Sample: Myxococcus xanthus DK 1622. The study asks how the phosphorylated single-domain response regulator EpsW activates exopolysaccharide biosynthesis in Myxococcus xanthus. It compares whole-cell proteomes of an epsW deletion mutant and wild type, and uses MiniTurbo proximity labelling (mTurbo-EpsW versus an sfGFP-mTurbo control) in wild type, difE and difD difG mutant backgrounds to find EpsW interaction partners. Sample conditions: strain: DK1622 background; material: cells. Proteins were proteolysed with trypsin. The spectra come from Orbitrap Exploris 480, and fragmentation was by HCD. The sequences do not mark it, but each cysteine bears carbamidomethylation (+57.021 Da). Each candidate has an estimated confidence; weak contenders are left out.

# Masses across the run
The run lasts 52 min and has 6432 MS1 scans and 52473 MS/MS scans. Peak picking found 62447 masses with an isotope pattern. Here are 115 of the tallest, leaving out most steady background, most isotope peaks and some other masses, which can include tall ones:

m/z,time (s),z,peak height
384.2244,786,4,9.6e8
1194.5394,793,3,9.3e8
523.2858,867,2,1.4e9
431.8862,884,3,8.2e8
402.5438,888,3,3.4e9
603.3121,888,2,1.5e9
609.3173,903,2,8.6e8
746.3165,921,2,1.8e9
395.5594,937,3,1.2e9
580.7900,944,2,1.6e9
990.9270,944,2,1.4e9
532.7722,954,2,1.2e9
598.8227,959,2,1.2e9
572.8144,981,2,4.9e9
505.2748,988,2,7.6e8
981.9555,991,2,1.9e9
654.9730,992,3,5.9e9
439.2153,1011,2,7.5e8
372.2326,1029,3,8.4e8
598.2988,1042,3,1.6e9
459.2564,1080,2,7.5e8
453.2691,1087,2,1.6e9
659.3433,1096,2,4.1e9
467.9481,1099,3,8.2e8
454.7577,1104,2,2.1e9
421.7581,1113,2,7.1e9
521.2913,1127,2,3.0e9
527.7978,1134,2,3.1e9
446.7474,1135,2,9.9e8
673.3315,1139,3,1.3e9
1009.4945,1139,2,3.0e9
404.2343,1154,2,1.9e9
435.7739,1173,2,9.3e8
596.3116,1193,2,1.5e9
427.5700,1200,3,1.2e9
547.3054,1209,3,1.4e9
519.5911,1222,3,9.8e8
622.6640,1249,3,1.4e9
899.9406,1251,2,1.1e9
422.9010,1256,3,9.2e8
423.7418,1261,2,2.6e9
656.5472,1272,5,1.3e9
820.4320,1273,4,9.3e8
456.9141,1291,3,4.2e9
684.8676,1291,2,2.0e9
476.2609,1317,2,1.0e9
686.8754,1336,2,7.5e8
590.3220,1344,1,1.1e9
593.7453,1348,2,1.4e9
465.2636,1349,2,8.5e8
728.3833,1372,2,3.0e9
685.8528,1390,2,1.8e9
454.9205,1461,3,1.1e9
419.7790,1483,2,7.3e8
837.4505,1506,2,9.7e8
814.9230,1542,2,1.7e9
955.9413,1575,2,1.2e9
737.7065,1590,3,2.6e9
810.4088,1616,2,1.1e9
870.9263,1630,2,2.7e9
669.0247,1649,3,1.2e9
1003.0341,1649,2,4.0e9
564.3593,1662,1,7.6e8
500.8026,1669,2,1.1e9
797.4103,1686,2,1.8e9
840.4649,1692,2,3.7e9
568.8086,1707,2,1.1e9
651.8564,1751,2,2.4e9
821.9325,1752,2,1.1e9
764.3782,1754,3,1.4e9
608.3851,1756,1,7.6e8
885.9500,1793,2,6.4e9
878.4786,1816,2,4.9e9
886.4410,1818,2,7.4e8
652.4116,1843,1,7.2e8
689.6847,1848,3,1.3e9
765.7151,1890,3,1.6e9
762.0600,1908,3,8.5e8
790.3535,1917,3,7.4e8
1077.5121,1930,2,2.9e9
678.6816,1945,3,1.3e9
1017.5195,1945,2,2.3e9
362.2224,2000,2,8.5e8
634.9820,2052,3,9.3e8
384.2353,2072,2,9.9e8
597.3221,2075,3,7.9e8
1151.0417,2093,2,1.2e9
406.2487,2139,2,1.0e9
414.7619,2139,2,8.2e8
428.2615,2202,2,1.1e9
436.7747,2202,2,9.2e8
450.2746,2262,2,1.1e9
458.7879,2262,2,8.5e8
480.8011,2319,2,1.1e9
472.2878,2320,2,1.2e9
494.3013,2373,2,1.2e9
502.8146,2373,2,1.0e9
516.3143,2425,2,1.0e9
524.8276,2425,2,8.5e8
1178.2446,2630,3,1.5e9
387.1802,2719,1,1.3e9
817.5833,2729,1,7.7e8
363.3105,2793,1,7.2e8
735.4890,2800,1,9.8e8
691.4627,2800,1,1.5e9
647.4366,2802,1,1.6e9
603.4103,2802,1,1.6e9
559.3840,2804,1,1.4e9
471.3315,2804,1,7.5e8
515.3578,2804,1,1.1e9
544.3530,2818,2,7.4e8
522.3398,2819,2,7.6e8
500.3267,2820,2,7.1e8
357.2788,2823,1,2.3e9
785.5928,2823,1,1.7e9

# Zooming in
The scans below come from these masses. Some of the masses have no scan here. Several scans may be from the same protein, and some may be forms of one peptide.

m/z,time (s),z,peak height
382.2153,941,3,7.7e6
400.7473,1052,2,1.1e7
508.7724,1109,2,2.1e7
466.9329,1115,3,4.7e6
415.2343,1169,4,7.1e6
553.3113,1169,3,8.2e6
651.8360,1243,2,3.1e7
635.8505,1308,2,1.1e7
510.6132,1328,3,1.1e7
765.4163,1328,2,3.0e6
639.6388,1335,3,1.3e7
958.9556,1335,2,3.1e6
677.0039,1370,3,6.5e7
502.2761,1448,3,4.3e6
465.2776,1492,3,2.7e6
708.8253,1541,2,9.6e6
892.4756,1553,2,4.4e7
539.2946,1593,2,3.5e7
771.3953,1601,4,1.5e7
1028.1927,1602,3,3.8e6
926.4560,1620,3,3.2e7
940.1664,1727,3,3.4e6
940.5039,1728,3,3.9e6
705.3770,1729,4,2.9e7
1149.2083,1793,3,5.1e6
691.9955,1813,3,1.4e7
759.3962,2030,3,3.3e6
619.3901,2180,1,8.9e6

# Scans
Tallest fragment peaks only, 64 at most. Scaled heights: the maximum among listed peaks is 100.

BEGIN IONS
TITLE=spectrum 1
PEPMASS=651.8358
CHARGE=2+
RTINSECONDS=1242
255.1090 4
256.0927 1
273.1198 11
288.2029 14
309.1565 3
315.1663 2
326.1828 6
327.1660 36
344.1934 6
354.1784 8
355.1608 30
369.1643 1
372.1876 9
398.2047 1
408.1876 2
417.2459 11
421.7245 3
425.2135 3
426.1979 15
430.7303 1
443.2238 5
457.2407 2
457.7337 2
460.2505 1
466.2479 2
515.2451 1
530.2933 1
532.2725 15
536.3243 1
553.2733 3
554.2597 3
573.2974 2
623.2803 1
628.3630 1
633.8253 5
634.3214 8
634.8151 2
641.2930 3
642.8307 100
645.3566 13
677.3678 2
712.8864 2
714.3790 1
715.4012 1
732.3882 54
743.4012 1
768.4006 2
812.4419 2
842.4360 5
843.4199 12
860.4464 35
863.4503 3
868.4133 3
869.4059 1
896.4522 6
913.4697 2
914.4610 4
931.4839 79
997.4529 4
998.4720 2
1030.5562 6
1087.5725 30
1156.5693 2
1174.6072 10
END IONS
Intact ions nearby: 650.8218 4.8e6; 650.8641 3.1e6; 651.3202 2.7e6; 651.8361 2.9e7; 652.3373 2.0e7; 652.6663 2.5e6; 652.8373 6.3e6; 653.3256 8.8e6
First choice: QSGVAQSIDELR (prob. 0.99)
Source protein: Trigger factor (tig, Q1DAT1)
Annotated peaks: 288.20 = y2, 417.25 = y3, 532.27 = y4, 645.36 = y5, 732.39 = y6, 860.45 = y7, 430.73 = y7(2+), 931.48 = y8, 466.25 = y8(2+), 1030.56 = y9, 1087.57 = y10, 1174.61 = y11, 273.12 = b3, 372.19 = b4, 443.22 = b5, 515.25 = y4-NH3, 714.38 = y6-H2O, 842.44 = y7-H2O, 843.42 = y7-NH3, 421.72 = y7-H2O(2+), 913.47 = y8-H2O, 914.46 = y8-NH3, 457.24 = y8-H2O(2+), 457.73 = y8-NH3(2+), 255.11 = b3-H2O, 256.09 = b3-NH3, 354.18 = b4-H2O, 355.16 = b4-NH3, 425.21 = b5-H2O, 426.20 = b5-NH3, 553.27 = b6-H2O, 554.26 = b6-NH3, 641.29 = b7-NH3, 868.41 = b9-H2O, 869.41 = b9-NH3, 997.45 = b10-H2O, 344.19 = a4, 642.83 = precursor-H2O(2+), 315.17 = int. SGVA

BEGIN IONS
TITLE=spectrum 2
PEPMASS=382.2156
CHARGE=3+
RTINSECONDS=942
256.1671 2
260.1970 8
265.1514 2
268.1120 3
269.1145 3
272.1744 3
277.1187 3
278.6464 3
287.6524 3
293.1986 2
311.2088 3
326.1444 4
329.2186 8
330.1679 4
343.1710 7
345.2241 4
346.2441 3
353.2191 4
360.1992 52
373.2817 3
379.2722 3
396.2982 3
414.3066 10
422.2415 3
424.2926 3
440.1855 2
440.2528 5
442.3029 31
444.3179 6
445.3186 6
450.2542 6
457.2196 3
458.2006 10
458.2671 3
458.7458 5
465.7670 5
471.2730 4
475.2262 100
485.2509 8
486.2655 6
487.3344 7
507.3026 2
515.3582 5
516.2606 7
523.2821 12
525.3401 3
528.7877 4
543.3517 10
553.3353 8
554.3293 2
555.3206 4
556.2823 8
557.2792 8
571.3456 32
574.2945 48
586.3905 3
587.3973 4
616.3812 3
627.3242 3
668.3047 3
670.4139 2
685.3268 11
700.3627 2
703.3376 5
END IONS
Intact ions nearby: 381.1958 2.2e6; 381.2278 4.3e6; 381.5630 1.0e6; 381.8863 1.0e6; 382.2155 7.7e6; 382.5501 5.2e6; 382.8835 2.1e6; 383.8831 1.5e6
First choice: KLSIEVDNAR (prob. 0.99)
Source protein: Trigger factor (tig, Q1DAT1)
Annotated peaks: 360.20 = y3, 475.23 = y4, 574.29 = y5, 287.65 = y5(2+), 703.34 = y6, 329.22 = b3, 442.30 = b4, 571.35 = b5, 670.41 = b6, 343.17 = y3-NH3, 457.22 = y4-H2O, 458.20 = y4-NH3, 556.28 = y5-H2O, 278.65 = y5-H2O(2+), 685.33 = y6-H2O, 311.21 = b3-H2O, 424.29 = b4-H2O, 553.34 = b5-H2O, 414.31 = a4, 543.35 = a5, 330.17 = int. SIE
Likely co-fragmented peptide: ARQEAAAALLK, 3+, precursor 381.23. Ions: 260.20 = y2, 373.28 = y3, 444.32 = y4, 485.25 = b4, 515.36 = y5, 586.39 = y6, 627.32 = b6

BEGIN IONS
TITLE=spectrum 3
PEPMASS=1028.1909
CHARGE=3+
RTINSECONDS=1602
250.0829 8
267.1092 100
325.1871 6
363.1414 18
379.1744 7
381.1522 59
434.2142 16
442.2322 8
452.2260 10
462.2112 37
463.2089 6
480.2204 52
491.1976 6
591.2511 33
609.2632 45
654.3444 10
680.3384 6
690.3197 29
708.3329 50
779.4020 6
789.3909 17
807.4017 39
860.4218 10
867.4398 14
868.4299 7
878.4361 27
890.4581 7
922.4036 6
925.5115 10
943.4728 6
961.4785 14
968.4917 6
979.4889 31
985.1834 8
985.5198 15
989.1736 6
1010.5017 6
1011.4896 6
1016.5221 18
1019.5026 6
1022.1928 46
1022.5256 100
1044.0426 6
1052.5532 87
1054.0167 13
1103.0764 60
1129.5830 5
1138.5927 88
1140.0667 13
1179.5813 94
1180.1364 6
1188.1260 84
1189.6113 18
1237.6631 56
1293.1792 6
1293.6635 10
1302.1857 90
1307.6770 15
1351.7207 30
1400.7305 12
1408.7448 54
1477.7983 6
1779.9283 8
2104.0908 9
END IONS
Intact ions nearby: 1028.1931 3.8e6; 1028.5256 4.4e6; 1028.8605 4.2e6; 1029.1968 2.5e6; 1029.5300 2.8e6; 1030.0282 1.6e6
First choice: EHNVEVVATPQVTNSGLKPNTPFTFEAR (prob. 0.99)
Source protein: Trigger factor (tig, Q1DAT1)
Annotated peaks: 867.44 = y7, 968.49 = y8, 1179.58 = y10, 1307.68 = y11, 654.34 = y11(2+), 1477.80 = y13, 1779.93 = y16, 890.46 = y16(2+), 2104.09 = y19, 1052.55 = y19(2+), 1103.08 = y20(2+), 1138.59 = y21(2+), 1188.13 = y22(2+), 1237.66 = y23(2+), 1302.19 = y24(2+), 1351.72 = y25(2+), 1408.74 = y26(2+), 985.18 = y27(3+), 267.11 = b2, 381.15 = b3, 480.22 = b4, 609.26 = b5, 708.33 = b6, 807.40 = b7, 878.44 = b8, 979.49 = b9, 1044.04 = y19-NH3(2+), 1129.58 = y21-H2O(2+), 1293.18 = y24-H2O(2+), 1293.66 = y24-NH3(2+), 363.14 = b3-H2O, 462.21 = b4-H2O, 591.25 = b5-H2O, 690.32 = b6-H2O, 789.39 = b7-H2O, 860.42 = b8-H2O, 961.48 = b9-H2O, 452.23 = a4, 680.34 = a6, 1022.19 = precursor-H2O(3+), 1022.53 = precursor-NH3(3+), 325.19 = int. PQV, 442.23 = int. NVEV, 985.52 = y27(3+) iso1

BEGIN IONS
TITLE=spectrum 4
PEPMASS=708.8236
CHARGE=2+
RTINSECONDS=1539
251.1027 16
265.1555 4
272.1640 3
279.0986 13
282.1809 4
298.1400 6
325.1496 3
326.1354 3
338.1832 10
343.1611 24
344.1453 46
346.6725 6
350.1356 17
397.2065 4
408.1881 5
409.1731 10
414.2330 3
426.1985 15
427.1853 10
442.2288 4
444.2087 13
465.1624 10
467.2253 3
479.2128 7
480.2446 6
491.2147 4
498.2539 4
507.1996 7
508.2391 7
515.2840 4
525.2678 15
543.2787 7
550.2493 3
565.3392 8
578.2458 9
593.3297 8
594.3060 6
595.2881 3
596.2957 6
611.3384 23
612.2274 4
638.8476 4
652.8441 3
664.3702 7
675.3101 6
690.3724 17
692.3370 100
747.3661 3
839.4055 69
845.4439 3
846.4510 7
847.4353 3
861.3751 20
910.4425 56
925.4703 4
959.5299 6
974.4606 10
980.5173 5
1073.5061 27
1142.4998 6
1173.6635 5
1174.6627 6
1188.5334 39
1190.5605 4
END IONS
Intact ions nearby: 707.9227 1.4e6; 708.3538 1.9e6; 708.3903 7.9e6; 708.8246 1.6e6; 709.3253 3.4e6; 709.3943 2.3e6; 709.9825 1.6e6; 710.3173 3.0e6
First choice: DIDYAFPQEYR (prob. 0.99)
Source protein: Trigger factor (tig, Q1DAT1)
Annotated peaks: 338.18 = y2, 467.23 = y3, 595.29 = y4, 692.34 = y5, 346.67 = y5(2+), 839.41 = y6, 910.44 = y7, 1073.51 = y8, 1188.53 = y9, 344.15 = b3, 578.25 = b5, 675.31 = y5-NH3, 326.14 = b3-H2O, 550.25 = a5, 251.10 = int. DY-CO, 279.10 = int. DY, 350.14 = int. DYA

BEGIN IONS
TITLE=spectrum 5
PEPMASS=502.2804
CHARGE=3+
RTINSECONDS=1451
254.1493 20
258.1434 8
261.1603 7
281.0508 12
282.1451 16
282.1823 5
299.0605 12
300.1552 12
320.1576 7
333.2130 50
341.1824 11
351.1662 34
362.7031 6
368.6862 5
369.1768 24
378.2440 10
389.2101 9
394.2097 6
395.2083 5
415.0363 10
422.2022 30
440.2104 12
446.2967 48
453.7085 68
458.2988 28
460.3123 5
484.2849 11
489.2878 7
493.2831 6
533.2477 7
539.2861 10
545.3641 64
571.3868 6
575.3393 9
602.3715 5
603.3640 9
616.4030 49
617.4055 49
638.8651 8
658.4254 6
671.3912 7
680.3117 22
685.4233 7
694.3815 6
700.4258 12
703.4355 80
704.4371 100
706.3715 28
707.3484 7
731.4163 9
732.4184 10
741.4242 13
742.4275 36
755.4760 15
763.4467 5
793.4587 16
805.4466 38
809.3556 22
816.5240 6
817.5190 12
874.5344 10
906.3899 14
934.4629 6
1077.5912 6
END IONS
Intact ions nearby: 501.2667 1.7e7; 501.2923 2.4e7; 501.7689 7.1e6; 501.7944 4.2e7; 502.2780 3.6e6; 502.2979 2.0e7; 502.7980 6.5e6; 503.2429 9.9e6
First choice: VEAKDYVELPLTK (prob. 0.90)
Source protein: Trigger factor (tig, Q1DAT1)
Annotated peaks: 458.30 = y4, 571.39 = y5, 700.43 = y6, 1077.59 = y9, 539.29 = y9(2+), 638.87 = y11(2+), 300.16 = b3, 934.46 = b8, 694.38 = y12-H2O(2+), 282.15 = b3-H2O, 394.21 = b7-H2O(2+)

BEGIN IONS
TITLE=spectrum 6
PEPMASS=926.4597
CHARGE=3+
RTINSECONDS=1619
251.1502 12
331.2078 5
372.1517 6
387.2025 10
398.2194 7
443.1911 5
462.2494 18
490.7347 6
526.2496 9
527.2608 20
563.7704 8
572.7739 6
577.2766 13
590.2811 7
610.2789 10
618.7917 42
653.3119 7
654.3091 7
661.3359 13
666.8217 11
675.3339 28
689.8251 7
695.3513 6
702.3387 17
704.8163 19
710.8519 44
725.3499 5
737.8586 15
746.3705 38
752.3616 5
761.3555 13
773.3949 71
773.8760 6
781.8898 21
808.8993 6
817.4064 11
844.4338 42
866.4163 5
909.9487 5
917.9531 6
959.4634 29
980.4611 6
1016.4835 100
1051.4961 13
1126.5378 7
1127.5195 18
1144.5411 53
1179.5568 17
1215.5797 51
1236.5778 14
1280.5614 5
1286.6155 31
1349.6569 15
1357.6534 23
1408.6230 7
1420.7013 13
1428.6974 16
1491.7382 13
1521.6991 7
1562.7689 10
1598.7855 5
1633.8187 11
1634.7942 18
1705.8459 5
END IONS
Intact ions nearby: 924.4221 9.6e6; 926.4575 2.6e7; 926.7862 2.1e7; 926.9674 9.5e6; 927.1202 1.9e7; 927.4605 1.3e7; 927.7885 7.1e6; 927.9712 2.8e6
First choice: LHFEPAGNNAQGLAAAAQGDAPVDMVGR (prob. 0.90)
Source protein: Lipoprotein (MXAN_6978, Q1CWY1)
Annotated peaks: 331.21 = y3, 462.25 = y4, 577.28 = y5, 773.39 = y7, 387.20 = y7(2+), 844.43 = y8, 959.46 = y9, 1016.48 = y10, 1144.54 = y11, 572.77 = y11(2+), 1215.58 = y12, 1286.62 = y13, 1357.65 = y14, 1428.70 = y15, 1598.79 = y17, 251.15 = b2, 398.22 = b3, 527.26 = b4, 695.35 = b6, 866.42 = b8, 980.46 = b9, 490.73 = b9(2+), 1051.50 = b10, 526.25 = b10(2+), 1179.56 = b11, 590.28 = b11(2+), 1236.58 = b12, 618.79 = b12(2+), 1349.66 = b13, 675.33 = b13(2+), 1420.70 = b14, 710.85 = b14(2+), 1491.74 = b15, 746.37 = b15(2+), 1562.77 = b16, 781.89 = b16(2+), 1633.82 = b17, 817.41 = b17(2+), 909.95 = b19(2+), 1126.54 = y11-H2O, 1127.52 = y11-NH3, 563.77 = y11-H2O(2+), 610.28 = b12-NH3(2+), 666.82 = b13-NH3(2+), 702.34 = b14-NH3(2+), 737.86 = b15-NH3(2+), 808.90 = b17-NH3(2+), 372.15 = int. AQGD
Likely co-fragmented peptide: TLNDMRQEYEQLIAK, 2+, precursor 926.47. Ions: 1280.56 = b10, 1408.62 = b11, 1521.70 = b12, 1634.79 = b13

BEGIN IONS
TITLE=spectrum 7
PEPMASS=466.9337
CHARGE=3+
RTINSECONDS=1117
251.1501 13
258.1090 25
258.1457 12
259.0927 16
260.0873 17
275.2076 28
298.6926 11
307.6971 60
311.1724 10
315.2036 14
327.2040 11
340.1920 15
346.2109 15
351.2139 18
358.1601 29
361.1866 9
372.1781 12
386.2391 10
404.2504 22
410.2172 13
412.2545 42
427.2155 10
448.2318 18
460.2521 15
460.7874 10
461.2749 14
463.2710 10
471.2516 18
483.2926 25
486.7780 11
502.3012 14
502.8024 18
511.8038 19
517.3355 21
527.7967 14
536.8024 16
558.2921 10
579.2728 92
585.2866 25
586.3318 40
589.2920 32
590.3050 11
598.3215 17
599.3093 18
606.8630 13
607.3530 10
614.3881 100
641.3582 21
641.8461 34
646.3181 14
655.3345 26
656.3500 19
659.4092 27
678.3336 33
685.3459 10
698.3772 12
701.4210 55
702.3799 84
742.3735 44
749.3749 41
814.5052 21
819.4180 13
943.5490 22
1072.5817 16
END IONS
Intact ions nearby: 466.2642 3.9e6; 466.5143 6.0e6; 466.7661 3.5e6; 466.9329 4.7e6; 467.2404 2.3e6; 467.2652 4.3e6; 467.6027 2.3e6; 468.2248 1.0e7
First choice: VQVEELSPIEKK (prob. 0.99)
Source protein: Trigger factor (tig, Q1DAT1)
Annotated peaks: 275.21 = y2, 404.25 = y3, 517.34 = y4, 614.39 = y5, 307.70 = y5(2+), 701.42 = y6, 351.21 = y6(2+), 814.51 = y7, 943.55 = y8, 1072.58 = y9, 536.80 = y9(2+), 586.33 = y10(2+), 327.20 = b3, 585.29 = b5, 698.38 = b6, 386.24 = y3-H2O, 298.69 = y5-H2O(2+), 463.27 = y8-H2O(2+), 527.80 = y9-H2O(2+), 641.36 = y11-H2O(2+), 641.85 = y11-NH3(2+), 358.16 = int. VEE, 372.18 = int. EEL
Likely co-fragmented peptide: VKHLVTLETVSGDAPAPK, 4+, precursor 466.26. Ions: 315.20 = y3, 412.25 = y4, 483.29 = y5, 598.32 = y6, 742.37 = y8

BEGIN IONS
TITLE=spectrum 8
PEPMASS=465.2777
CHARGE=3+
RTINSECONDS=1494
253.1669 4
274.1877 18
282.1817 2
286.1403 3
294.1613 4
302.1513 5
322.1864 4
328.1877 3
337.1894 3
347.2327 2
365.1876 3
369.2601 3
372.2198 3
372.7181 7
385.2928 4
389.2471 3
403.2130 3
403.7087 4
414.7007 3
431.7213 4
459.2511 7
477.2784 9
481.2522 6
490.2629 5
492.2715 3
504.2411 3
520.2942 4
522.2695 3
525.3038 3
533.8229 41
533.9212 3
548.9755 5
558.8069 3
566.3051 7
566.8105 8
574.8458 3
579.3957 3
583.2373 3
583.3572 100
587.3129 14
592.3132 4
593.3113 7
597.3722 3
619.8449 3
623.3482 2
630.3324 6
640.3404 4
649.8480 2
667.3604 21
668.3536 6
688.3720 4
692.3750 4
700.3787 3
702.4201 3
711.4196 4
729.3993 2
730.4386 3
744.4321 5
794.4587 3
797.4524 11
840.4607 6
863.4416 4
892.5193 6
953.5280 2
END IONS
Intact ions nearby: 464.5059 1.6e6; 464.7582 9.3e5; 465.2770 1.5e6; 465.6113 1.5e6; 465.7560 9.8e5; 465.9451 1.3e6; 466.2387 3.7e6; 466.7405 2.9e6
First choice: DLVIRPLPSEVR (prob. 0.99)
Source protein: histidine kinase (MXAN_6029, Q1CZK9)
Annotated peaks: 274.19 = y2, 490.26 = y4, 587.31 = y5, 294.16 = y5(2+), 797.45 = y7, 477.28 = y8(2+), 533.82 = y9(2+), 583.36 = y10(2+), 328.19 = b3, 597.37 = b5, 525.30 = y9-NH3(2+), 574.85 = y10-NH3(2+), 369.26 = int. VIR

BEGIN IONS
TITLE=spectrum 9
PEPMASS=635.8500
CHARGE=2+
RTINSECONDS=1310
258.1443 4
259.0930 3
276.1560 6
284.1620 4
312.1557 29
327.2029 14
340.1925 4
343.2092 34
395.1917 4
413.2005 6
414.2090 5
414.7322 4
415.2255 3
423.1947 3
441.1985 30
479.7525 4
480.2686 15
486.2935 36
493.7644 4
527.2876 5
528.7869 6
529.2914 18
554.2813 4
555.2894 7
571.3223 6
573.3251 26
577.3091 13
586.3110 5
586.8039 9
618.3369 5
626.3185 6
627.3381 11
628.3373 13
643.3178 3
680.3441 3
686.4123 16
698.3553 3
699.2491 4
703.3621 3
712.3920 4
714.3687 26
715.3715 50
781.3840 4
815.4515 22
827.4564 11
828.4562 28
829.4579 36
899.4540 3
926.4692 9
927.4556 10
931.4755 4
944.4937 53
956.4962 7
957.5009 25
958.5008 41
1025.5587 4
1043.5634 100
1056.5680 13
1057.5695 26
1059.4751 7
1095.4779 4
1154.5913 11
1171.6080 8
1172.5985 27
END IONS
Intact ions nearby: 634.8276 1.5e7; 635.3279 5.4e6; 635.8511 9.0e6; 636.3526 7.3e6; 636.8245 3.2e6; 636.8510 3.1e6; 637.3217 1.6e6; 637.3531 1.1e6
Compared with scan 7, this peptide measures about 128.09 Da lighter. Recurring here: that scan's b3. Moved by the same mass: that scan's y3 to 276.16 (y2 here), y5 to 486.29 (y4 here), y6 to 573.33 (y5 here), y7 to 686.41 (y6 here), y8 to 815.45 (y7 here).
First choice: VQVEELSPIEK (prob. 0.99)
Source protein: Trigger factor (tig, Q1DAT1)
Annotated peaks: 276.16 = y2, 486.29 = y4, 573.33 = y5, 686.41 = y6, 815.45 = y7, 944.49 = y8, 1043.56 = y9, 586.31 = y10(2+), 327.20 = b3, 258.14 = y2-H2O, 1025.56 = y9-H2O, 1154.59 = y10-NH3, 577.31 = y10-H2O(2+), 627.34 = precursor-NH3(2+)

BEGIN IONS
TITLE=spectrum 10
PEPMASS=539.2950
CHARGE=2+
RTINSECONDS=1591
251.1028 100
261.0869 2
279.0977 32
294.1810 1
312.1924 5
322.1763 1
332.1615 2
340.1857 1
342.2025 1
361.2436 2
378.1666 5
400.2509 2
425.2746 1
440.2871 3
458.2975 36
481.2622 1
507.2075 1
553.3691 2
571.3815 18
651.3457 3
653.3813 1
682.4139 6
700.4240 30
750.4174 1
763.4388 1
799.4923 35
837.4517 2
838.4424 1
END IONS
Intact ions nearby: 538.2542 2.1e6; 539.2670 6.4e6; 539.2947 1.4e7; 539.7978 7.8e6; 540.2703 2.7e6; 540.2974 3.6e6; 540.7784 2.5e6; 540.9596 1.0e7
Compared with scan 5, this peptide measures about 427.24 Da lighter. Recurring here: scan 5's y4, y5 and y6. Moved by the same mass: scan 5's b8 to 507.21 (b4 here).
First choice: DYVELPLTK (prob. 0.99)
Source protein: Trigger factor (tig, Q1DAT1)
Annotated peaks: 361.24 = y3, 458.30 = y4, 571.38 = y5, 700.42 = y6, 799.49 = y7, 400.25 = y7(2+), 279.10 = b2, 378.17 = b3, 507.21 = b4, 440.29 = y4-H2O, 553.37 = y5-H2O, 682.41 = y6-H2O, 342.20 = y6-NH3(2+), 261.09 = b2-H2O, 251.10 = a2, 294.18 = int. PLT-H2O, 312.19 = int. PLT, 322.18 = int. ELP-H2O, 340.19 = int. ELP, 425.27 = int. LPLT

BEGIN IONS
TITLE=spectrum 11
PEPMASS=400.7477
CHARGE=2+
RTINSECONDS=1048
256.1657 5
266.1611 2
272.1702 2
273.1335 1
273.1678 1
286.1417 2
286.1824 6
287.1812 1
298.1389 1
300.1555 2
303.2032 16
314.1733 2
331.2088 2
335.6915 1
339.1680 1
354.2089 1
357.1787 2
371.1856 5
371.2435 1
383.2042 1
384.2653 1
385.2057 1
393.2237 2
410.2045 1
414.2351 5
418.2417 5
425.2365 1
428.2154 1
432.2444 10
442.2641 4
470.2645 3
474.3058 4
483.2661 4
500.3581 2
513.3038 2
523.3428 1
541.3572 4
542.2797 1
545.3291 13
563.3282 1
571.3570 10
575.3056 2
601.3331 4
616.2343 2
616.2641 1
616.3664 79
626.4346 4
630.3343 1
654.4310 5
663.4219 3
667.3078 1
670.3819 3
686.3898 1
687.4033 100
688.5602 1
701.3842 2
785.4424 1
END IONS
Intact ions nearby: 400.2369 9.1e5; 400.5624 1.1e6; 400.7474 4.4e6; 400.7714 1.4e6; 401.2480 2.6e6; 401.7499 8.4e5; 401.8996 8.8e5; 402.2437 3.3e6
First choice: IAALEGVK (prob. 0.90)
Source protein: Trigger factor (tig, Q1DAT1)
Annotated peaks: 303.20 = y3, 432.24 = y4, 545.33 = y5, 273.17 = y5(2+), 616.37 = y6, 687.40 = y7, 256.17 = b3, 414.24 = y4-H2O, 670.38 = y7-NH3, 335.69 = y7-NH3(2+), 286.14 = int. EGV, 300.16 = int. LEG, 314.17 = int. ALE, 385.21 = int. AALE

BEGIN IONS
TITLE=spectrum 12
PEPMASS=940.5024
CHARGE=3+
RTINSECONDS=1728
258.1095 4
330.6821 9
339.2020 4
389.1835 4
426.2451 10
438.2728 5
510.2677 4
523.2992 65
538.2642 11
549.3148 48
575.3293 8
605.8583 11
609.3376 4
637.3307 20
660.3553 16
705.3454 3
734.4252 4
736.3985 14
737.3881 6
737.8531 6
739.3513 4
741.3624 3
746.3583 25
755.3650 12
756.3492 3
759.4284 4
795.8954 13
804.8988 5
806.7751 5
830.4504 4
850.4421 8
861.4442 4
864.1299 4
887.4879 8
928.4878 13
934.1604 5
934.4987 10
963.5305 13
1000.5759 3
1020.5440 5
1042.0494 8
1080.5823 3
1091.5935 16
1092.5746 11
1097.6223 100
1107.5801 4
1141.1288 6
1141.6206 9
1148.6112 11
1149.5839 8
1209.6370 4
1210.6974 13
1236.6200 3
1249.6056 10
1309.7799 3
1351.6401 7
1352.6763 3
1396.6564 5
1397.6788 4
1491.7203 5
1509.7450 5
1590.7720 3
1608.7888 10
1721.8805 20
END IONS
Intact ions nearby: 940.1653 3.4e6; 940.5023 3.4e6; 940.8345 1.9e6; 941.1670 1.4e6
First choice: LDTAHVVNLGSEDGTVIPLGAVHPPPGR isolated at M+1 (prob. 0.99)
Source protein: Lipoprotein (MXAN_6978, Q1CWY1)
Annotated peaks: 426.25 = y4, 523.30 = y5, 660.36 = y6, 330.68 = y6(2+), 759.43 = y7, 830.45 = y8, 887.49 = y9, 1000.58 = y10, 1097.62 = y11, 549.31 = y11(2+), 1210.70 = y12, 605.86 = y12(2+), 1309.78 = y13, 734.43 = y15(2+), 928.49 = y19(2+), 1042.05 = y21(2+), 1091.59 = y22(2+), 1141.13 = y23(2+), 1209.64 = y24(2+), 864.13 = y26(3+), 538.26 = b5, 637.33 = b6, 736.40 = b7, 850.44 = b8, 963.53 = b9, 1020.54 = b10, 1107.58 = b11, 1236.62 = b12, 1351.64 = b13, 1509.75 = b15, 755.37 = b15(2+), 1608.79 = b16, 804.90 = b16(2+), 1721.88 = b17, 861.44 = b17(2+), 1148.61 = b23(2+), 1080.58 = y11-NH3, 1491.72 = b15-H2O, 746.36 = b15-H2O(2+), 1590.77 = b16-H2O, 795.90 = b16-H2O(2+), 510.27 = a5, 609.34 = a6, 934.16 = precursor-H2O(3+), 934.50 = precursor-NH3(3+), 339.20 = int. PLGA, 438.27 = int. PLGAV, 575.33 = int. PLGAVH, 1141.62 = y23(2+) iso1

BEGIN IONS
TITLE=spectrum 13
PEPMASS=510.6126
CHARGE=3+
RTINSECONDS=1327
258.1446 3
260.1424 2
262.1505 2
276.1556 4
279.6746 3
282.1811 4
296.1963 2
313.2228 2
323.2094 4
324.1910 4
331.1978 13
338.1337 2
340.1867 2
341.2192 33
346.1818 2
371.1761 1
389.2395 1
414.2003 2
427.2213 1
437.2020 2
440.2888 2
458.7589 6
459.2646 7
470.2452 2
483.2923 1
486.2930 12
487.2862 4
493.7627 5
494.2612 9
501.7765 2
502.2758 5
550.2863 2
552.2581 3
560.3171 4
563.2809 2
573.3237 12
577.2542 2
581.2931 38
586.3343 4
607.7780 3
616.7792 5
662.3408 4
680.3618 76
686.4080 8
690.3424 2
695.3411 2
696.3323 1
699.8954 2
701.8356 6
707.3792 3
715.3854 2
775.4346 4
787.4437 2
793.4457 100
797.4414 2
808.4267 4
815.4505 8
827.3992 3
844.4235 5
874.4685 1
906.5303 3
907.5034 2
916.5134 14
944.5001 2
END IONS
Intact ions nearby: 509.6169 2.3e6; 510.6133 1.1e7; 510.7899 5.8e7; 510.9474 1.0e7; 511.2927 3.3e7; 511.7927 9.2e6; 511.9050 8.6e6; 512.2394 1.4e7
Against scan 9, this peptide measures about 259.13 Da heavier. Shared peaks include scan 9's y2, y4, y5, y6, y7 and y8. Shifted by that mass: scan 9's b3 to 586.33 (b5 here).
First choice: MKVQVEELSPIEK (prob. 0.99)
Source protein: Trigger factor (tig, Q1DAT1)
Annotated peaks: 276.16 = y2, 389.24 = y3, 486.29 = y4, 573.32 = y5, 686.41 = y6, 815.45 = y7, 944.50 = y8, 699.90 = y12(2+), 260.14 = b2, 586.33 = b5, 715.39 = b6, 844.42 = b7, 258.14 = y2-H2O, 797.44 = y7-H2O, 470.25 = b4-NH3, 827.40 = b7-NH3, 414.20 = b7-NH3(2+)
Likely co-fragmented peptide: NLLVSYSPK, 2+, precursor 510.79. Ions: 331.20 = y3, 341.22 = b3, 440.29 = b4, 494.26 = y4, 581.29 = y5, 680.36 = y6, 793.45 = y7, 874.47 = b8, 906.53 = y8

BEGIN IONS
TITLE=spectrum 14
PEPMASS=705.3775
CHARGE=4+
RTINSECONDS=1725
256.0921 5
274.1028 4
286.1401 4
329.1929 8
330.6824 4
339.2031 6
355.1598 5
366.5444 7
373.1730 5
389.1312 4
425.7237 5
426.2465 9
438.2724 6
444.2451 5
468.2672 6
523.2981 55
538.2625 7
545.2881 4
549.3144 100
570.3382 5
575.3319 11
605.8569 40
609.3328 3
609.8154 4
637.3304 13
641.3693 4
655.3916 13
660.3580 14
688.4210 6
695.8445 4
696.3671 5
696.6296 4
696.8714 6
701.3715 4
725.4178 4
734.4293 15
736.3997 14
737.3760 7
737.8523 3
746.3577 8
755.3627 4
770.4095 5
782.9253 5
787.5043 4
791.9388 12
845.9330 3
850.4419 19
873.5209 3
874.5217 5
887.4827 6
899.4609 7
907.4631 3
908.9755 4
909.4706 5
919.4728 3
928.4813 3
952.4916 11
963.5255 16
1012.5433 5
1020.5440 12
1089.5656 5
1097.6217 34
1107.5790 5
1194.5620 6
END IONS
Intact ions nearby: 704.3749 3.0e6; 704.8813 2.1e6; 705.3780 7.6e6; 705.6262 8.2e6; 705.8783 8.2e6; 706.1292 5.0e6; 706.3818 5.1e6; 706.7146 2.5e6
First choice: LDTAHVVNLGSEDGTVIPLGAVHPPPGR (prob. 0.99)
Source protein: Lipoprotein (MXAN_6978, Q1CWY1)
Annotated peaks: 329.19 = y3, 426.25 = y4, 523.30 = y5, 660.36 = y6, 330.68 = y6(2+), 887.48 = y9, 444.25 = y9(2+), 1097.62 = y11, 549.31 = y11(2+), 366.54 = y11(3+), 605.86 = y12(2+), 655.39 = y13(2+), 734.43 = y15(2+), 791.94 = y16(2+), 928.48 = y19(2+), 538.26 = b5, 637.33 = b6, 736.40 = b7, 850.44 = b8, 425.72 = b8(2+), 963.53 = b9, 1020.54 = b10, 1107.58 = b11, 755.36 = b15(2+), 725.42 = y15-H2O(2+), 919.47 = y19-H2O(2+), 1089.57 = b11-H2O, 545.29 = b11-H2O(2+), 609.82 = b12-H2O(2+), 746.36 = b15-H2O(2+), 609.33 = a6, 256.09 = int. GSE-H2O, 274.10 = int. GSE, 339.20 = int. PLGA, 373.17 = int. DGTV, 389.13 = int. GSED, 438.27 = int. PLGAV, 575.33 = int. PLGAVH

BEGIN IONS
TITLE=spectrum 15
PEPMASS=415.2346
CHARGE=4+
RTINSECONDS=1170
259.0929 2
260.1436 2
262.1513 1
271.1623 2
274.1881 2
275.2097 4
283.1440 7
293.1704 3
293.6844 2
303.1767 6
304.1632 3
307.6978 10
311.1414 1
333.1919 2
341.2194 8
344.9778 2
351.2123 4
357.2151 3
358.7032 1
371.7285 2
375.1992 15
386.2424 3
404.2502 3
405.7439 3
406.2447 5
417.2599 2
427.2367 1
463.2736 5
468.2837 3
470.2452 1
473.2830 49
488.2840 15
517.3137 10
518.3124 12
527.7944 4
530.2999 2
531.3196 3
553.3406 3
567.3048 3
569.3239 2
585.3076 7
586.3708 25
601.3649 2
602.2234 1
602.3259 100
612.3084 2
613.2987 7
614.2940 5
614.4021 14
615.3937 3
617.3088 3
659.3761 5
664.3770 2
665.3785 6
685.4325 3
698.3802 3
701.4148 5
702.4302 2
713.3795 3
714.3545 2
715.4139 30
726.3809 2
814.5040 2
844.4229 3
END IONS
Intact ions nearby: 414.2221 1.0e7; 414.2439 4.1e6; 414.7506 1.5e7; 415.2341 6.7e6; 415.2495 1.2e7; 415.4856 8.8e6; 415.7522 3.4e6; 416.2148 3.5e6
Against scan 13, the neutral mass is about 128.09 Da heavier. The peaks in common include scan 13's b2 and b7. Shifted by that mass: that scan's y2 to 404.25 (y3 here), y5 to 701.41 (y6 here), y6 to 814.50 (y7 here).
First choice: MKVQVEELSPIEKK (prob. 0.90)
Source protein: Trigger factor (tig, Q1DAT1)
Annotated peaks: 275.21 = y2, 404.25 = y3, 307.70 = y5(2+), 701.41 = y6, 351.21 = y6(2+), 814.50 = y7, 260.14 = b2, 844.42 = b7, 386.24 = y3-H2O, 463.27 = y8-H2O(2+), 527.79 = y9-H2O(2+), 470.25 = b4-NH3

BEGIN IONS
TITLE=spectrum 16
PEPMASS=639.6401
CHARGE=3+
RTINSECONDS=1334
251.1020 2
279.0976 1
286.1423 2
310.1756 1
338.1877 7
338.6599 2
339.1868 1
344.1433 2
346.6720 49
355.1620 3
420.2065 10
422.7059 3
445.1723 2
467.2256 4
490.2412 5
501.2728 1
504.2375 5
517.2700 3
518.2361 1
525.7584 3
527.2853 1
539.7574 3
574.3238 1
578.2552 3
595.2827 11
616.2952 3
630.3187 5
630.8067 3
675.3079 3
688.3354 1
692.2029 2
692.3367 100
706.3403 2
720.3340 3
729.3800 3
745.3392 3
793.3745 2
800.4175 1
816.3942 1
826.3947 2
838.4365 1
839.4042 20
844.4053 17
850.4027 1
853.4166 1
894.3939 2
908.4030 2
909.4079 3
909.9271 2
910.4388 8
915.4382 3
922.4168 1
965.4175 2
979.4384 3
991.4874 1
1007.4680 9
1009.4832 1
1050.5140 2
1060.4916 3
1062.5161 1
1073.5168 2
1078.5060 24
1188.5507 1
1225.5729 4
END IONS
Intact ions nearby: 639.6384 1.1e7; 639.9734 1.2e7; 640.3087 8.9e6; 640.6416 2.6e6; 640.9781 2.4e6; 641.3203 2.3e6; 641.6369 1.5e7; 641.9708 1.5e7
Against scan 4, the neutral mass is about 500.27 Da heavier. The peaks in common include that scan's y3, y4, y5, y5(2+), y6 and y7. Moved by the same mass: that scan's b3 to 844.41 (b8 here), b5 to 1078.51 (b10 here).
First choice: VGESKDIDYAFPQEYR (prob. 0.99)
Source protein: Trigger factor (tig, Q1DAT1)
Annotated peaks: 467.23 = y3, 595.28 = y4, 692.34 = y5, 346.67 = y5(2+), 839.40 = y6, 420.21 = y6(2+), 910.44 = y7, 816.39 = y13(2+), 286.14 = b3, 501.27 = b5, 616.30 = b6, 729.38 = b7, 844.41 = b8, 422.71 = b8(2+), 1007.47 = b9, 504.24 = b9(2+), 1078.51 = b10, 539.76 = b10(2+), 1225.57 = b11, 578.26 = y4-NH3, 675.31 = y5-NH3, 355.16 = b4-H2O, 826.39 = b8-H2O, 1060.49 = b10-H2O, 1050.51 = a10, 251.10 = int. DY-CO, 279.10 = int. DY, 344.14 = int. DID

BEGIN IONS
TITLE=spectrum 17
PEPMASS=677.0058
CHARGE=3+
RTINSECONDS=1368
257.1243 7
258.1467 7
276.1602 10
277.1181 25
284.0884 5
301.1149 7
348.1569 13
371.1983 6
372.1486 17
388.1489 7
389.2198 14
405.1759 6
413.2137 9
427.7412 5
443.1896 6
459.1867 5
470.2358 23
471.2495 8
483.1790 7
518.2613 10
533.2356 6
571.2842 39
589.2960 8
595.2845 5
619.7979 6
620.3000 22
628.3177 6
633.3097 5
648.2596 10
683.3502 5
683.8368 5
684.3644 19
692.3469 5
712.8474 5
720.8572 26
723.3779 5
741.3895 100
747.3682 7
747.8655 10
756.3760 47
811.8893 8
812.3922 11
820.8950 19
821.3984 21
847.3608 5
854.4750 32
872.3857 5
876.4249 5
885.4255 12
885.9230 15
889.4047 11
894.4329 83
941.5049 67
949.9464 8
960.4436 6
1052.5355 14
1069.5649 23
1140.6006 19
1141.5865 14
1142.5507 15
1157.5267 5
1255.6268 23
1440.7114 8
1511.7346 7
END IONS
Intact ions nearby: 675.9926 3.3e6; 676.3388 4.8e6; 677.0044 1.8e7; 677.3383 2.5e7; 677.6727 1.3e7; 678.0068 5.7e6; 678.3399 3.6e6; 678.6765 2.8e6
First choice: no confident match

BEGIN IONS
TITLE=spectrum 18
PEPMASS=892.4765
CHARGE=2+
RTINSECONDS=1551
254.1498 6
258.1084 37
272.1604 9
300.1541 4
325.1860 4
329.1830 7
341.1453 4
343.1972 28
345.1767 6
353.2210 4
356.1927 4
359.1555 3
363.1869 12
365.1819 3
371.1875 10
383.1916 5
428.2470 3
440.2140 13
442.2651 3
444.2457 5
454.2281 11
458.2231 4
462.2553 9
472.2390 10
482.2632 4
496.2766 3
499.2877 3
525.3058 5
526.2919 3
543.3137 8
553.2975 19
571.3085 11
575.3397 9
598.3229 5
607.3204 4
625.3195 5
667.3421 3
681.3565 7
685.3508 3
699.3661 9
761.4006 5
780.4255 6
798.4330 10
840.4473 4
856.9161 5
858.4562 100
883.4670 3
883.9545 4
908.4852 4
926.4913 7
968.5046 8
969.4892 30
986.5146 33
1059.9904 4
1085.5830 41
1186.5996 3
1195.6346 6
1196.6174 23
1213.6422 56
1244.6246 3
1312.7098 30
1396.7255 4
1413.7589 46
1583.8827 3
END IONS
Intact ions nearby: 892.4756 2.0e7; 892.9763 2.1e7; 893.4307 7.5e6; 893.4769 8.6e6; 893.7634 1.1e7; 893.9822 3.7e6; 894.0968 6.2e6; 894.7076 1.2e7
First choice: AEGITVQVQPGELVESK (prob. 0.99)
Source protein: Trigger factor (tig, Q1DAT1)
Annotated peaks: 363.19 = y3, 462.26 = y4, 575.34 = y5, 761.40 = y7, 858.46 = y8, 986.51 = y9, 1085.58 = y10, 1213.64 = y11, 607.32 = y11(2+), 1312.71 = y12, 1413.76 = y13, 258.11 = b3, 472.24 = b5, 571.31 = b6, 699.37 = b7, 798.43 = b8, 926.49 = b9, 345.18 = y3-H2O, 444.25 = y4-H2O, 840.45 = y8-H2O, 968.50 = y9-H2O, 969.49 = y9-NH3, 1195.63 = y11-H2O, 1196.62 = y11-NH3, 598.32 = y11-H2O(2+), 1396.73 = y13-NH3, 454.23 = b5-H2O, 553.30 = b6-H2O, 681.36 = b7-H2O, 780.43 = b8-H2O, 908.49 = b9-H2O, 543.31 = a6, 883.47 = precursor-H2O(2+), 883.95 = precursor-NH3(2+), 254.15 = int. GIT-H2O, 272.16 = int. GIT, 300.15 = int. EGI, 325.19 = int. VQP, 329.18 = int. TVQ, 356.19 = int. QVQ, 428.25 = int. TVQV, 442.27 = int. ITVQ, 496.28 = int. PGELV, 625.32 = int. PGELVE

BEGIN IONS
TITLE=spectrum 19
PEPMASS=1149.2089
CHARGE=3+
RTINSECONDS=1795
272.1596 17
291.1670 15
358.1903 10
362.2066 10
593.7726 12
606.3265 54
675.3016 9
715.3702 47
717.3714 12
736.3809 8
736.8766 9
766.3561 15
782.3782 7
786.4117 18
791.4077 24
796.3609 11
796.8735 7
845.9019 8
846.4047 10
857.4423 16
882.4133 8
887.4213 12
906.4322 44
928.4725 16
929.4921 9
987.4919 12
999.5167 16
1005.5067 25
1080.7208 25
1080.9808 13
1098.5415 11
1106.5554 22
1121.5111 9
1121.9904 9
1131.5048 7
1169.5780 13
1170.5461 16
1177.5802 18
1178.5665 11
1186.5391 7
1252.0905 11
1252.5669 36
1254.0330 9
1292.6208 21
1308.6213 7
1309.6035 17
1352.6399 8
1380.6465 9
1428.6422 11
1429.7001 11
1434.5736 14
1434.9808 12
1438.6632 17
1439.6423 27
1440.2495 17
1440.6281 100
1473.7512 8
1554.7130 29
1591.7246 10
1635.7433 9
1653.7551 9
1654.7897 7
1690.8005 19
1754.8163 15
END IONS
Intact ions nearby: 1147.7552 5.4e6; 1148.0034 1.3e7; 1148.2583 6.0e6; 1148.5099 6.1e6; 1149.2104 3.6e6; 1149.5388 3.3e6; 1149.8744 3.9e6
First choice: LEPVTDRDTAASGDYVTVDFDATVDGQPFAGSK isolated at M+1 (prob. 0.99)
Source protein: Trigger factor (tig, Q1DAT1)
Annotated peaks: 291.17 = y3, 362.21 = y4, 606.33 = y6, 791.41 = y8, 906.43 = y9, 1005.51 = y10, 1106.56 = y11, 1177.58 = y12, 1292.62 = y13, 1554.71 = y15, 1653.76 = y16, 1754.82 = y17, 1098.54 = b10, 1169.58 = b11, 1428.64 = b14, 1591.72 = b15, 796.36 = b15(2+), 1690.80 = b16, 845.90 = b16(2+), 987.49 = y10-H2O, 1635.74 = y16-H2O, 887.42 = b17-H2O(2+), 272.16 = int. ATV, 846.40 = b16(2+) iso1

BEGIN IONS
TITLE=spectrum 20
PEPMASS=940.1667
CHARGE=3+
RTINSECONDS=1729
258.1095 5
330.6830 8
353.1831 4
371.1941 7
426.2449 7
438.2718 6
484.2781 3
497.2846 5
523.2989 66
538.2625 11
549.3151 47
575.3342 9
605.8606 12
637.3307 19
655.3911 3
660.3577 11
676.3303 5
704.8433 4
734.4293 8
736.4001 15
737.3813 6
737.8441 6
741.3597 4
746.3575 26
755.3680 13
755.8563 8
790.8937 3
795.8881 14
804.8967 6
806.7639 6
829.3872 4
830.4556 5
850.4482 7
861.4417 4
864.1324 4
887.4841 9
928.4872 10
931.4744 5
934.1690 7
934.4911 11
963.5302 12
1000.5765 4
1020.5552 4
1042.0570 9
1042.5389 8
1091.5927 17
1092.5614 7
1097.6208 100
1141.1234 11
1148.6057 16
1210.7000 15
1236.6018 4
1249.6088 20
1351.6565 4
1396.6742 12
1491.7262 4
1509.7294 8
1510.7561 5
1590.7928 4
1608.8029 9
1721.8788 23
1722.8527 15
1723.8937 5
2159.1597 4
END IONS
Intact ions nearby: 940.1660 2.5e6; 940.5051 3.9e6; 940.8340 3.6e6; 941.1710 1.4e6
Same neutral mass as scan 14, in a different charge state and at about the same time. The peaks in common include scan 14's y6(2+), y9, y11, y11(2+), y12(2+), y13(2+), y15(2+) and y19(2+).
First choice: LDTAHVVNLGSEDGTVIPLGAVHPPPGR (prob. 0.99)
Source protein: Lipoprotein (MXAN_6978, Q1CWY1)
Annotated peaks: 426.24 = y4, 523.30 = y5, 660.36 = y6, 330.68 = y6(2+), 830.46 = y8, 887.48 = y9, 1000.58 = y10, 1097.62 = y11, 549.32 = y11(2+), 1210.70 = y12, 605.86 = y12(2+), 655.39 = y13(2+), 734.43 = y15(2+), 928.49 = y19(2+), 1042.06 = y21(2+), 1091.59 = y22(2+), 1141.12 = y23(2+), 864.13 = y26(3+), 538.26 = b5, 637.33 = b6, 736.40 = b7, 850.45 = b8, 963.53 = b9, 1020.56 = b10, 1236.60 = b12, 1351.66 = b13, 676.33 = b13(2+), 704.84 = b14(2+), 1509.73 = b15, 755.37 = b15(2+), 1608.80 = b16, 804.90 = b16(2+), 1721.88 = b17, 861.44 = b17(2+), 2159.16 = b22, 1148.61 = b23(2+), 1491.73 = b15-H2O, 746.36 = b15-H2O(2+), 1590.79 = b16-H2O, 795.89 = b16-H2O(2+), 934.17 = precursor-H2O(3+), 934.49 = precursor-NH3(3+), 438.27 = int. PLGAV, 575.33 = int. PLGAVH

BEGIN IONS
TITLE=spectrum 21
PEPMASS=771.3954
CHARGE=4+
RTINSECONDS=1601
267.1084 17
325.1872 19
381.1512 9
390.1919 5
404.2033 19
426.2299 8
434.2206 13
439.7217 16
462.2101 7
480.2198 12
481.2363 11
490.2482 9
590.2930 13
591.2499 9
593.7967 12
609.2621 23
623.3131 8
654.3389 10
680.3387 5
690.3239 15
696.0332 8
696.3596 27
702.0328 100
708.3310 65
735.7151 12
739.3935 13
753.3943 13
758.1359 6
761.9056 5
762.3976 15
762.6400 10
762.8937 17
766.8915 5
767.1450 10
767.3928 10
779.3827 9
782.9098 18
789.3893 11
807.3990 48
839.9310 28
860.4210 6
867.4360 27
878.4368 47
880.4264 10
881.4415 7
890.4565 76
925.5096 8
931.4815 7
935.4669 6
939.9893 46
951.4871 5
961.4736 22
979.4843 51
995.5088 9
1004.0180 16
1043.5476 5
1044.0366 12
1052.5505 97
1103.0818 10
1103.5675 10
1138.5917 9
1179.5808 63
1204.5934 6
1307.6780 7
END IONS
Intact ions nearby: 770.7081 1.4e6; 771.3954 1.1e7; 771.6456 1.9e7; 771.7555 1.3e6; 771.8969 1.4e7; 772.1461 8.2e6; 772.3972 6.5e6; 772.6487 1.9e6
The same neutral mass as scan 3, at another charge and at about the same time. Shared peaks include scan 3's b9, y7, y10, y11, y11(2+), y16(2+), y19(2+) and y21(2+).
First choice: EHNVEVVATPQVTNSGLKPNTPFTFEAR (prob. 0.99)
Source protein: Trigger factor (tig, Q1DAT1)
Annotated peaks: 623.31 = y5, 867.44 = y7, 434.22 = y7(2+), 1179.58 = y10, 590.29 = y10(2+), 1307.68 = y11, 654.34 = y11(2+), 739.39 = y13(2+), 782.91 = y14(2+), 839.93 = y15(2+), 890.46 = y16(2+), 939.99 = y17(2+), 1004.02 = y18(2+), 1052.55 = y19(2+), 702.03 = y19(3+), 735.72 = y20(3+), 1138.59 = y21(2+), 267.11 = b2, 381.15 = b3, 480.22 = b4, 609.26 = b5, 708.33 = b6, 807.40 = b7, 404.20 = b7(2+), 878.44 = b8, 439.72 = b8(2+), 979.48 = b9, 490.25 = b9(2+), 1204.59 = b11, 881.44 = y16-H2O(2+), 931.48 = y17-NH3(2+), 995.51 = y18-NH3(2+), 1043.55 = y19-H2O(2+), 1044.04 = y19-NH3(2+), 462.21 = b4-H2O, 591.25 = b5-H2O, 690.32 = b6-H2O, 789.39 = b7-H2O, 860.42 = b8-H2O, 961.47 = b9-H2O, 481.24 = b9-H2O(2+), 593.80 = b11-H2O(2+), 680.34 = a6, 951.49 = a9, 766.89 = precursor-H2O(4+), 767.15 = precursor-NH3(4+), 325.19 = int. PQV, 767.39 = precursor-NH3(4+) iso1

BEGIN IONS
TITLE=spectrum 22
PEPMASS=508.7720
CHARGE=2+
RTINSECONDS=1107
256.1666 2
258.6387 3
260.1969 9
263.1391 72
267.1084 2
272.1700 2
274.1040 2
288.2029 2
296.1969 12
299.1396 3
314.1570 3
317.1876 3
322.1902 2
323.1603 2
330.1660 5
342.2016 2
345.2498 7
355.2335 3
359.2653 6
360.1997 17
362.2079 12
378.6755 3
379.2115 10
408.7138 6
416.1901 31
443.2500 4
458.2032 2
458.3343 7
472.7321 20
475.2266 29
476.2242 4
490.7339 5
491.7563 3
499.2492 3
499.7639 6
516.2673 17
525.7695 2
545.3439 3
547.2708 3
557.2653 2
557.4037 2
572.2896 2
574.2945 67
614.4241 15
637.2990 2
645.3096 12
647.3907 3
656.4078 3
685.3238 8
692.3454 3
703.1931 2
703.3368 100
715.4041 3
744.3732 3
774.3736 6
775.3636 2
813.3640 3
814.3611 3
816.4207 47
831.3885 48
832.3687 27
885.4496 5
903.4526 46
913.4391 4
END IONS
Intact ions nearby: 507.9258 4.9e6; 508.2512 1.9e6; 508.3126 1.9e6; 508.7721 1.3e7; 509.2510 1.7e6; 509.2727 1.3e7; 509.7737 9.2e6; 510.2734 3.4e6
Compared with scan 2, the neutral mass is about 128.10 Da lighter. Shared peaks include that scan's y3, y4, y5 and y6. Moved by the same mass: that scan's b5 to 443.25 (b4 here).
First choice: LSIEVDNAR (prob. 0.99)
Source protein: Trigger factor (tig, Q1DAT1)
Annotated peaks: 360.20 = y3, 475.23 = y4, 574.29 = y5, 703.34 = y6, 816.42 = y7, 408.71 = y7(2+), 903.45 = y8, 443.25 = b4, 458.20 = y4-NH3, 557.27 = y5-NH3, 685.32 = y6-H2O, 885.45 = y8-H2O, 296.20 = b3-H2O, 499.76 = precursor-H2O(2+), 330.17 = int. SIE, 342.20 = int. IEV

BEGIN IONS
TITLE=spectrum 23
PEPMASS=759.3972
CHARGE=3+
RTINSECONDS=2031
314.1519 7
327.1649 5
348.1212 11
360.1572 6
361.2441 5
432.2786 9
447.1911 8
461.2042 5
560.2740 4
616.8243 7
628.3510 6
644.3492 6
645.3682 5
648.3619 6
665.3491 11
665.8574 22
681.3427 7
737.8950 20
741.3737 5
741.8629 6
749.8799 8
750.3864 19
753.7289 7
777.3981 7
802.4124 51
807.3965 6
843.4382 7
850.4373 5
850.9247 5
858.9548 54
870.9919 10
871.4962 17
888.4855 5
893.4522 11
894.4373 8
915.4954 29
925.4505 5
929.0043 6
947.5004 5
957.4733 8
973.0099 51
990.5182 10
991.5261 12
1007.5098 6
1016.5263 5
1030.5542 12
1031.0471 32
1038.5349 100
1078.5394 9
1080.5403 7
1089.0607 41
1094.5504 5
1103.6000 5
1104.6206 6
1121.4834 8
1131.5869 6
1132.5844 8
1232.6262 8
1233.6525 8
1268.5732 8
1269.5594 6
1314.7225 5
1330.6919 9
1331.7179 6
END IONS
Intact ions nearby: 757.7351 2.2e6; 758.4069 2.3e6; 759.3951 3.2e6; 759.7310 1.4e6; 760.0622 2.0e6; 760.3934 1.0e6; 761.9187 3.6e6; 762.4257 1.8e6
First choice: VTMDLLELEREGLETDALTK (prob. 0.99)
Source protein: histidine kinase (MXAN_6029, Q1CZK9)
Annotated peaks: 361.24 = y3, 432.28 = y4, 648.36 = y6, 777.40 = y7, 947.50 = y9, 1232.63 = y11, 616.82 = y11(2+), 681.34 = y12(2+), 737.90 = y13(2+), 858.95 = y15(2+), 973.01 = y17(2+), 1038.53 = y18(2+), 1089.06 = y19(2+), 447.19 = b4, 560.27 = b5, 802.41 = b7, 915.50 = b8, 665.35 = b11(2+), 750.39 = b13(2+), 850.44 = y15-NH3(2+), 1080.54 = y19-NH3(2+), 314.15 = b3-H2O, 741.37 = b13-H2O(2+), 753.73 = precursor-NH3(3+), 348.12 = int. TMD, 360.16 = int. MDL, 461.20 = int. TMDL

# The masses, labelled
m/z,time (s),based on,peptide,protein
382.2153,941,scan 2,KLSIEVDNAR,tig
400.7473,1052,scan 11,IAALEGVK,tig
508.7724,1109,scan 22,LSIEVDNAR,tig
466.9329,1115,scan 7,VQVEELSPIEKK,tig
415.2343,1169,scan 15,MKVQVEELSPIEKK,tig
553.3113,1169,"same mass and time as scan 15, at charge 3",MKVQVEELSPIEKK,tig
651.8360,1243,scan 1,QSGVAQSIDELR,tig
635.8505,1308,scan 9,VQVEELSPIEK,tig
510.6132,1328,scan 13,MKVQVEELSPIEK,tig
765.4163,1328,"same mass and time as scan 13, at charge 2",MKVQVEELSPIEK,tig
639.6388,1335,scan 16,VGESKDIDYAFPQEYR,tig
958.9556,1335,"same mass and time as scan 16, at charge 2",VGESKDIDYAFPQEYR,tig
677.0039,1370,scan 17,unknown,-
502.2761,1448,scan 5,VEAKDYVELPLTK,tig
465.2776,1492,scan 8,DLVIRPLPSEVR,histidine kinase (Q1CZK9)
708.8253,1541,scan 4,DIDYAFPQEYR,tig
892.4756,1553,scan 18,AEGITVQVQPGELVESK,tig
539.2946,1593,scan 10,DYVELPLTK,tig
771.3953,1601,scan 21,EHNVEVVATPQVTNSGLKPNTPFTFEAR,tig
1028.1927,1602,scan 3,EHNVEVVATPQVTNSGLKPNTPFTFEAR,tig
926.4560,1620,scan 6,LHFEPAGNNAQGLAAAAQGDAPVDMVGR,Lipoprotein (Q1CWY1)
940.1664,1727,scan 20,LDTAHVVNLGSEDGTVIPLGAVHPPPGR,Lipoprotein (Q1CWY1)
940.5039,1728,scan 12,LDTAHVVNLGSEDGTVIPLGAVHPPPGR isolated at M+1,Lipoprotein (Q1CWY1)
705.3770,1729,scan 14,LDTAHVVNLGSEDGTVIPLGAVHPPPGR,Lipoprotein (Q1CWY1)
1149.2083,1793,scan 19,LEPVTDRDTAASGDYVTVDFDATVDGQPFAGSK isolated at M+1,tig
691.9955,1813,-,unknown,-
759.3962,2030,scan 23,VTMDLLELEREGLETDALTK,histidine kinase (Q1CZK9)
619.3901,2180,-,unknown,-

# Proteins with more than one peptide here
- Scans 1, 2, 3, 4, 5, 7, 9, 10, 11, 13, 15, 16, 18, 19, 21 and 22: 15 peptides of Trigger factor (tig, Q1DAT1). These scans cover residues 1-23, 81-108, 115-127, 151-224 and 257-268 of its 425 residues.
- Scans 6, 12, 14 and 20: 2 peptides of Lipoprotein (MXAN_6978, Q1CWY1). These scans cover residues 108-135 and 141-168 of its 255 residues.
- Scans 8 and 23: 2 peptides of histidine kinase (MXAN_6029, Q1CZK9). These scans cover residues 25-44 and 540-551 of its 714 residues.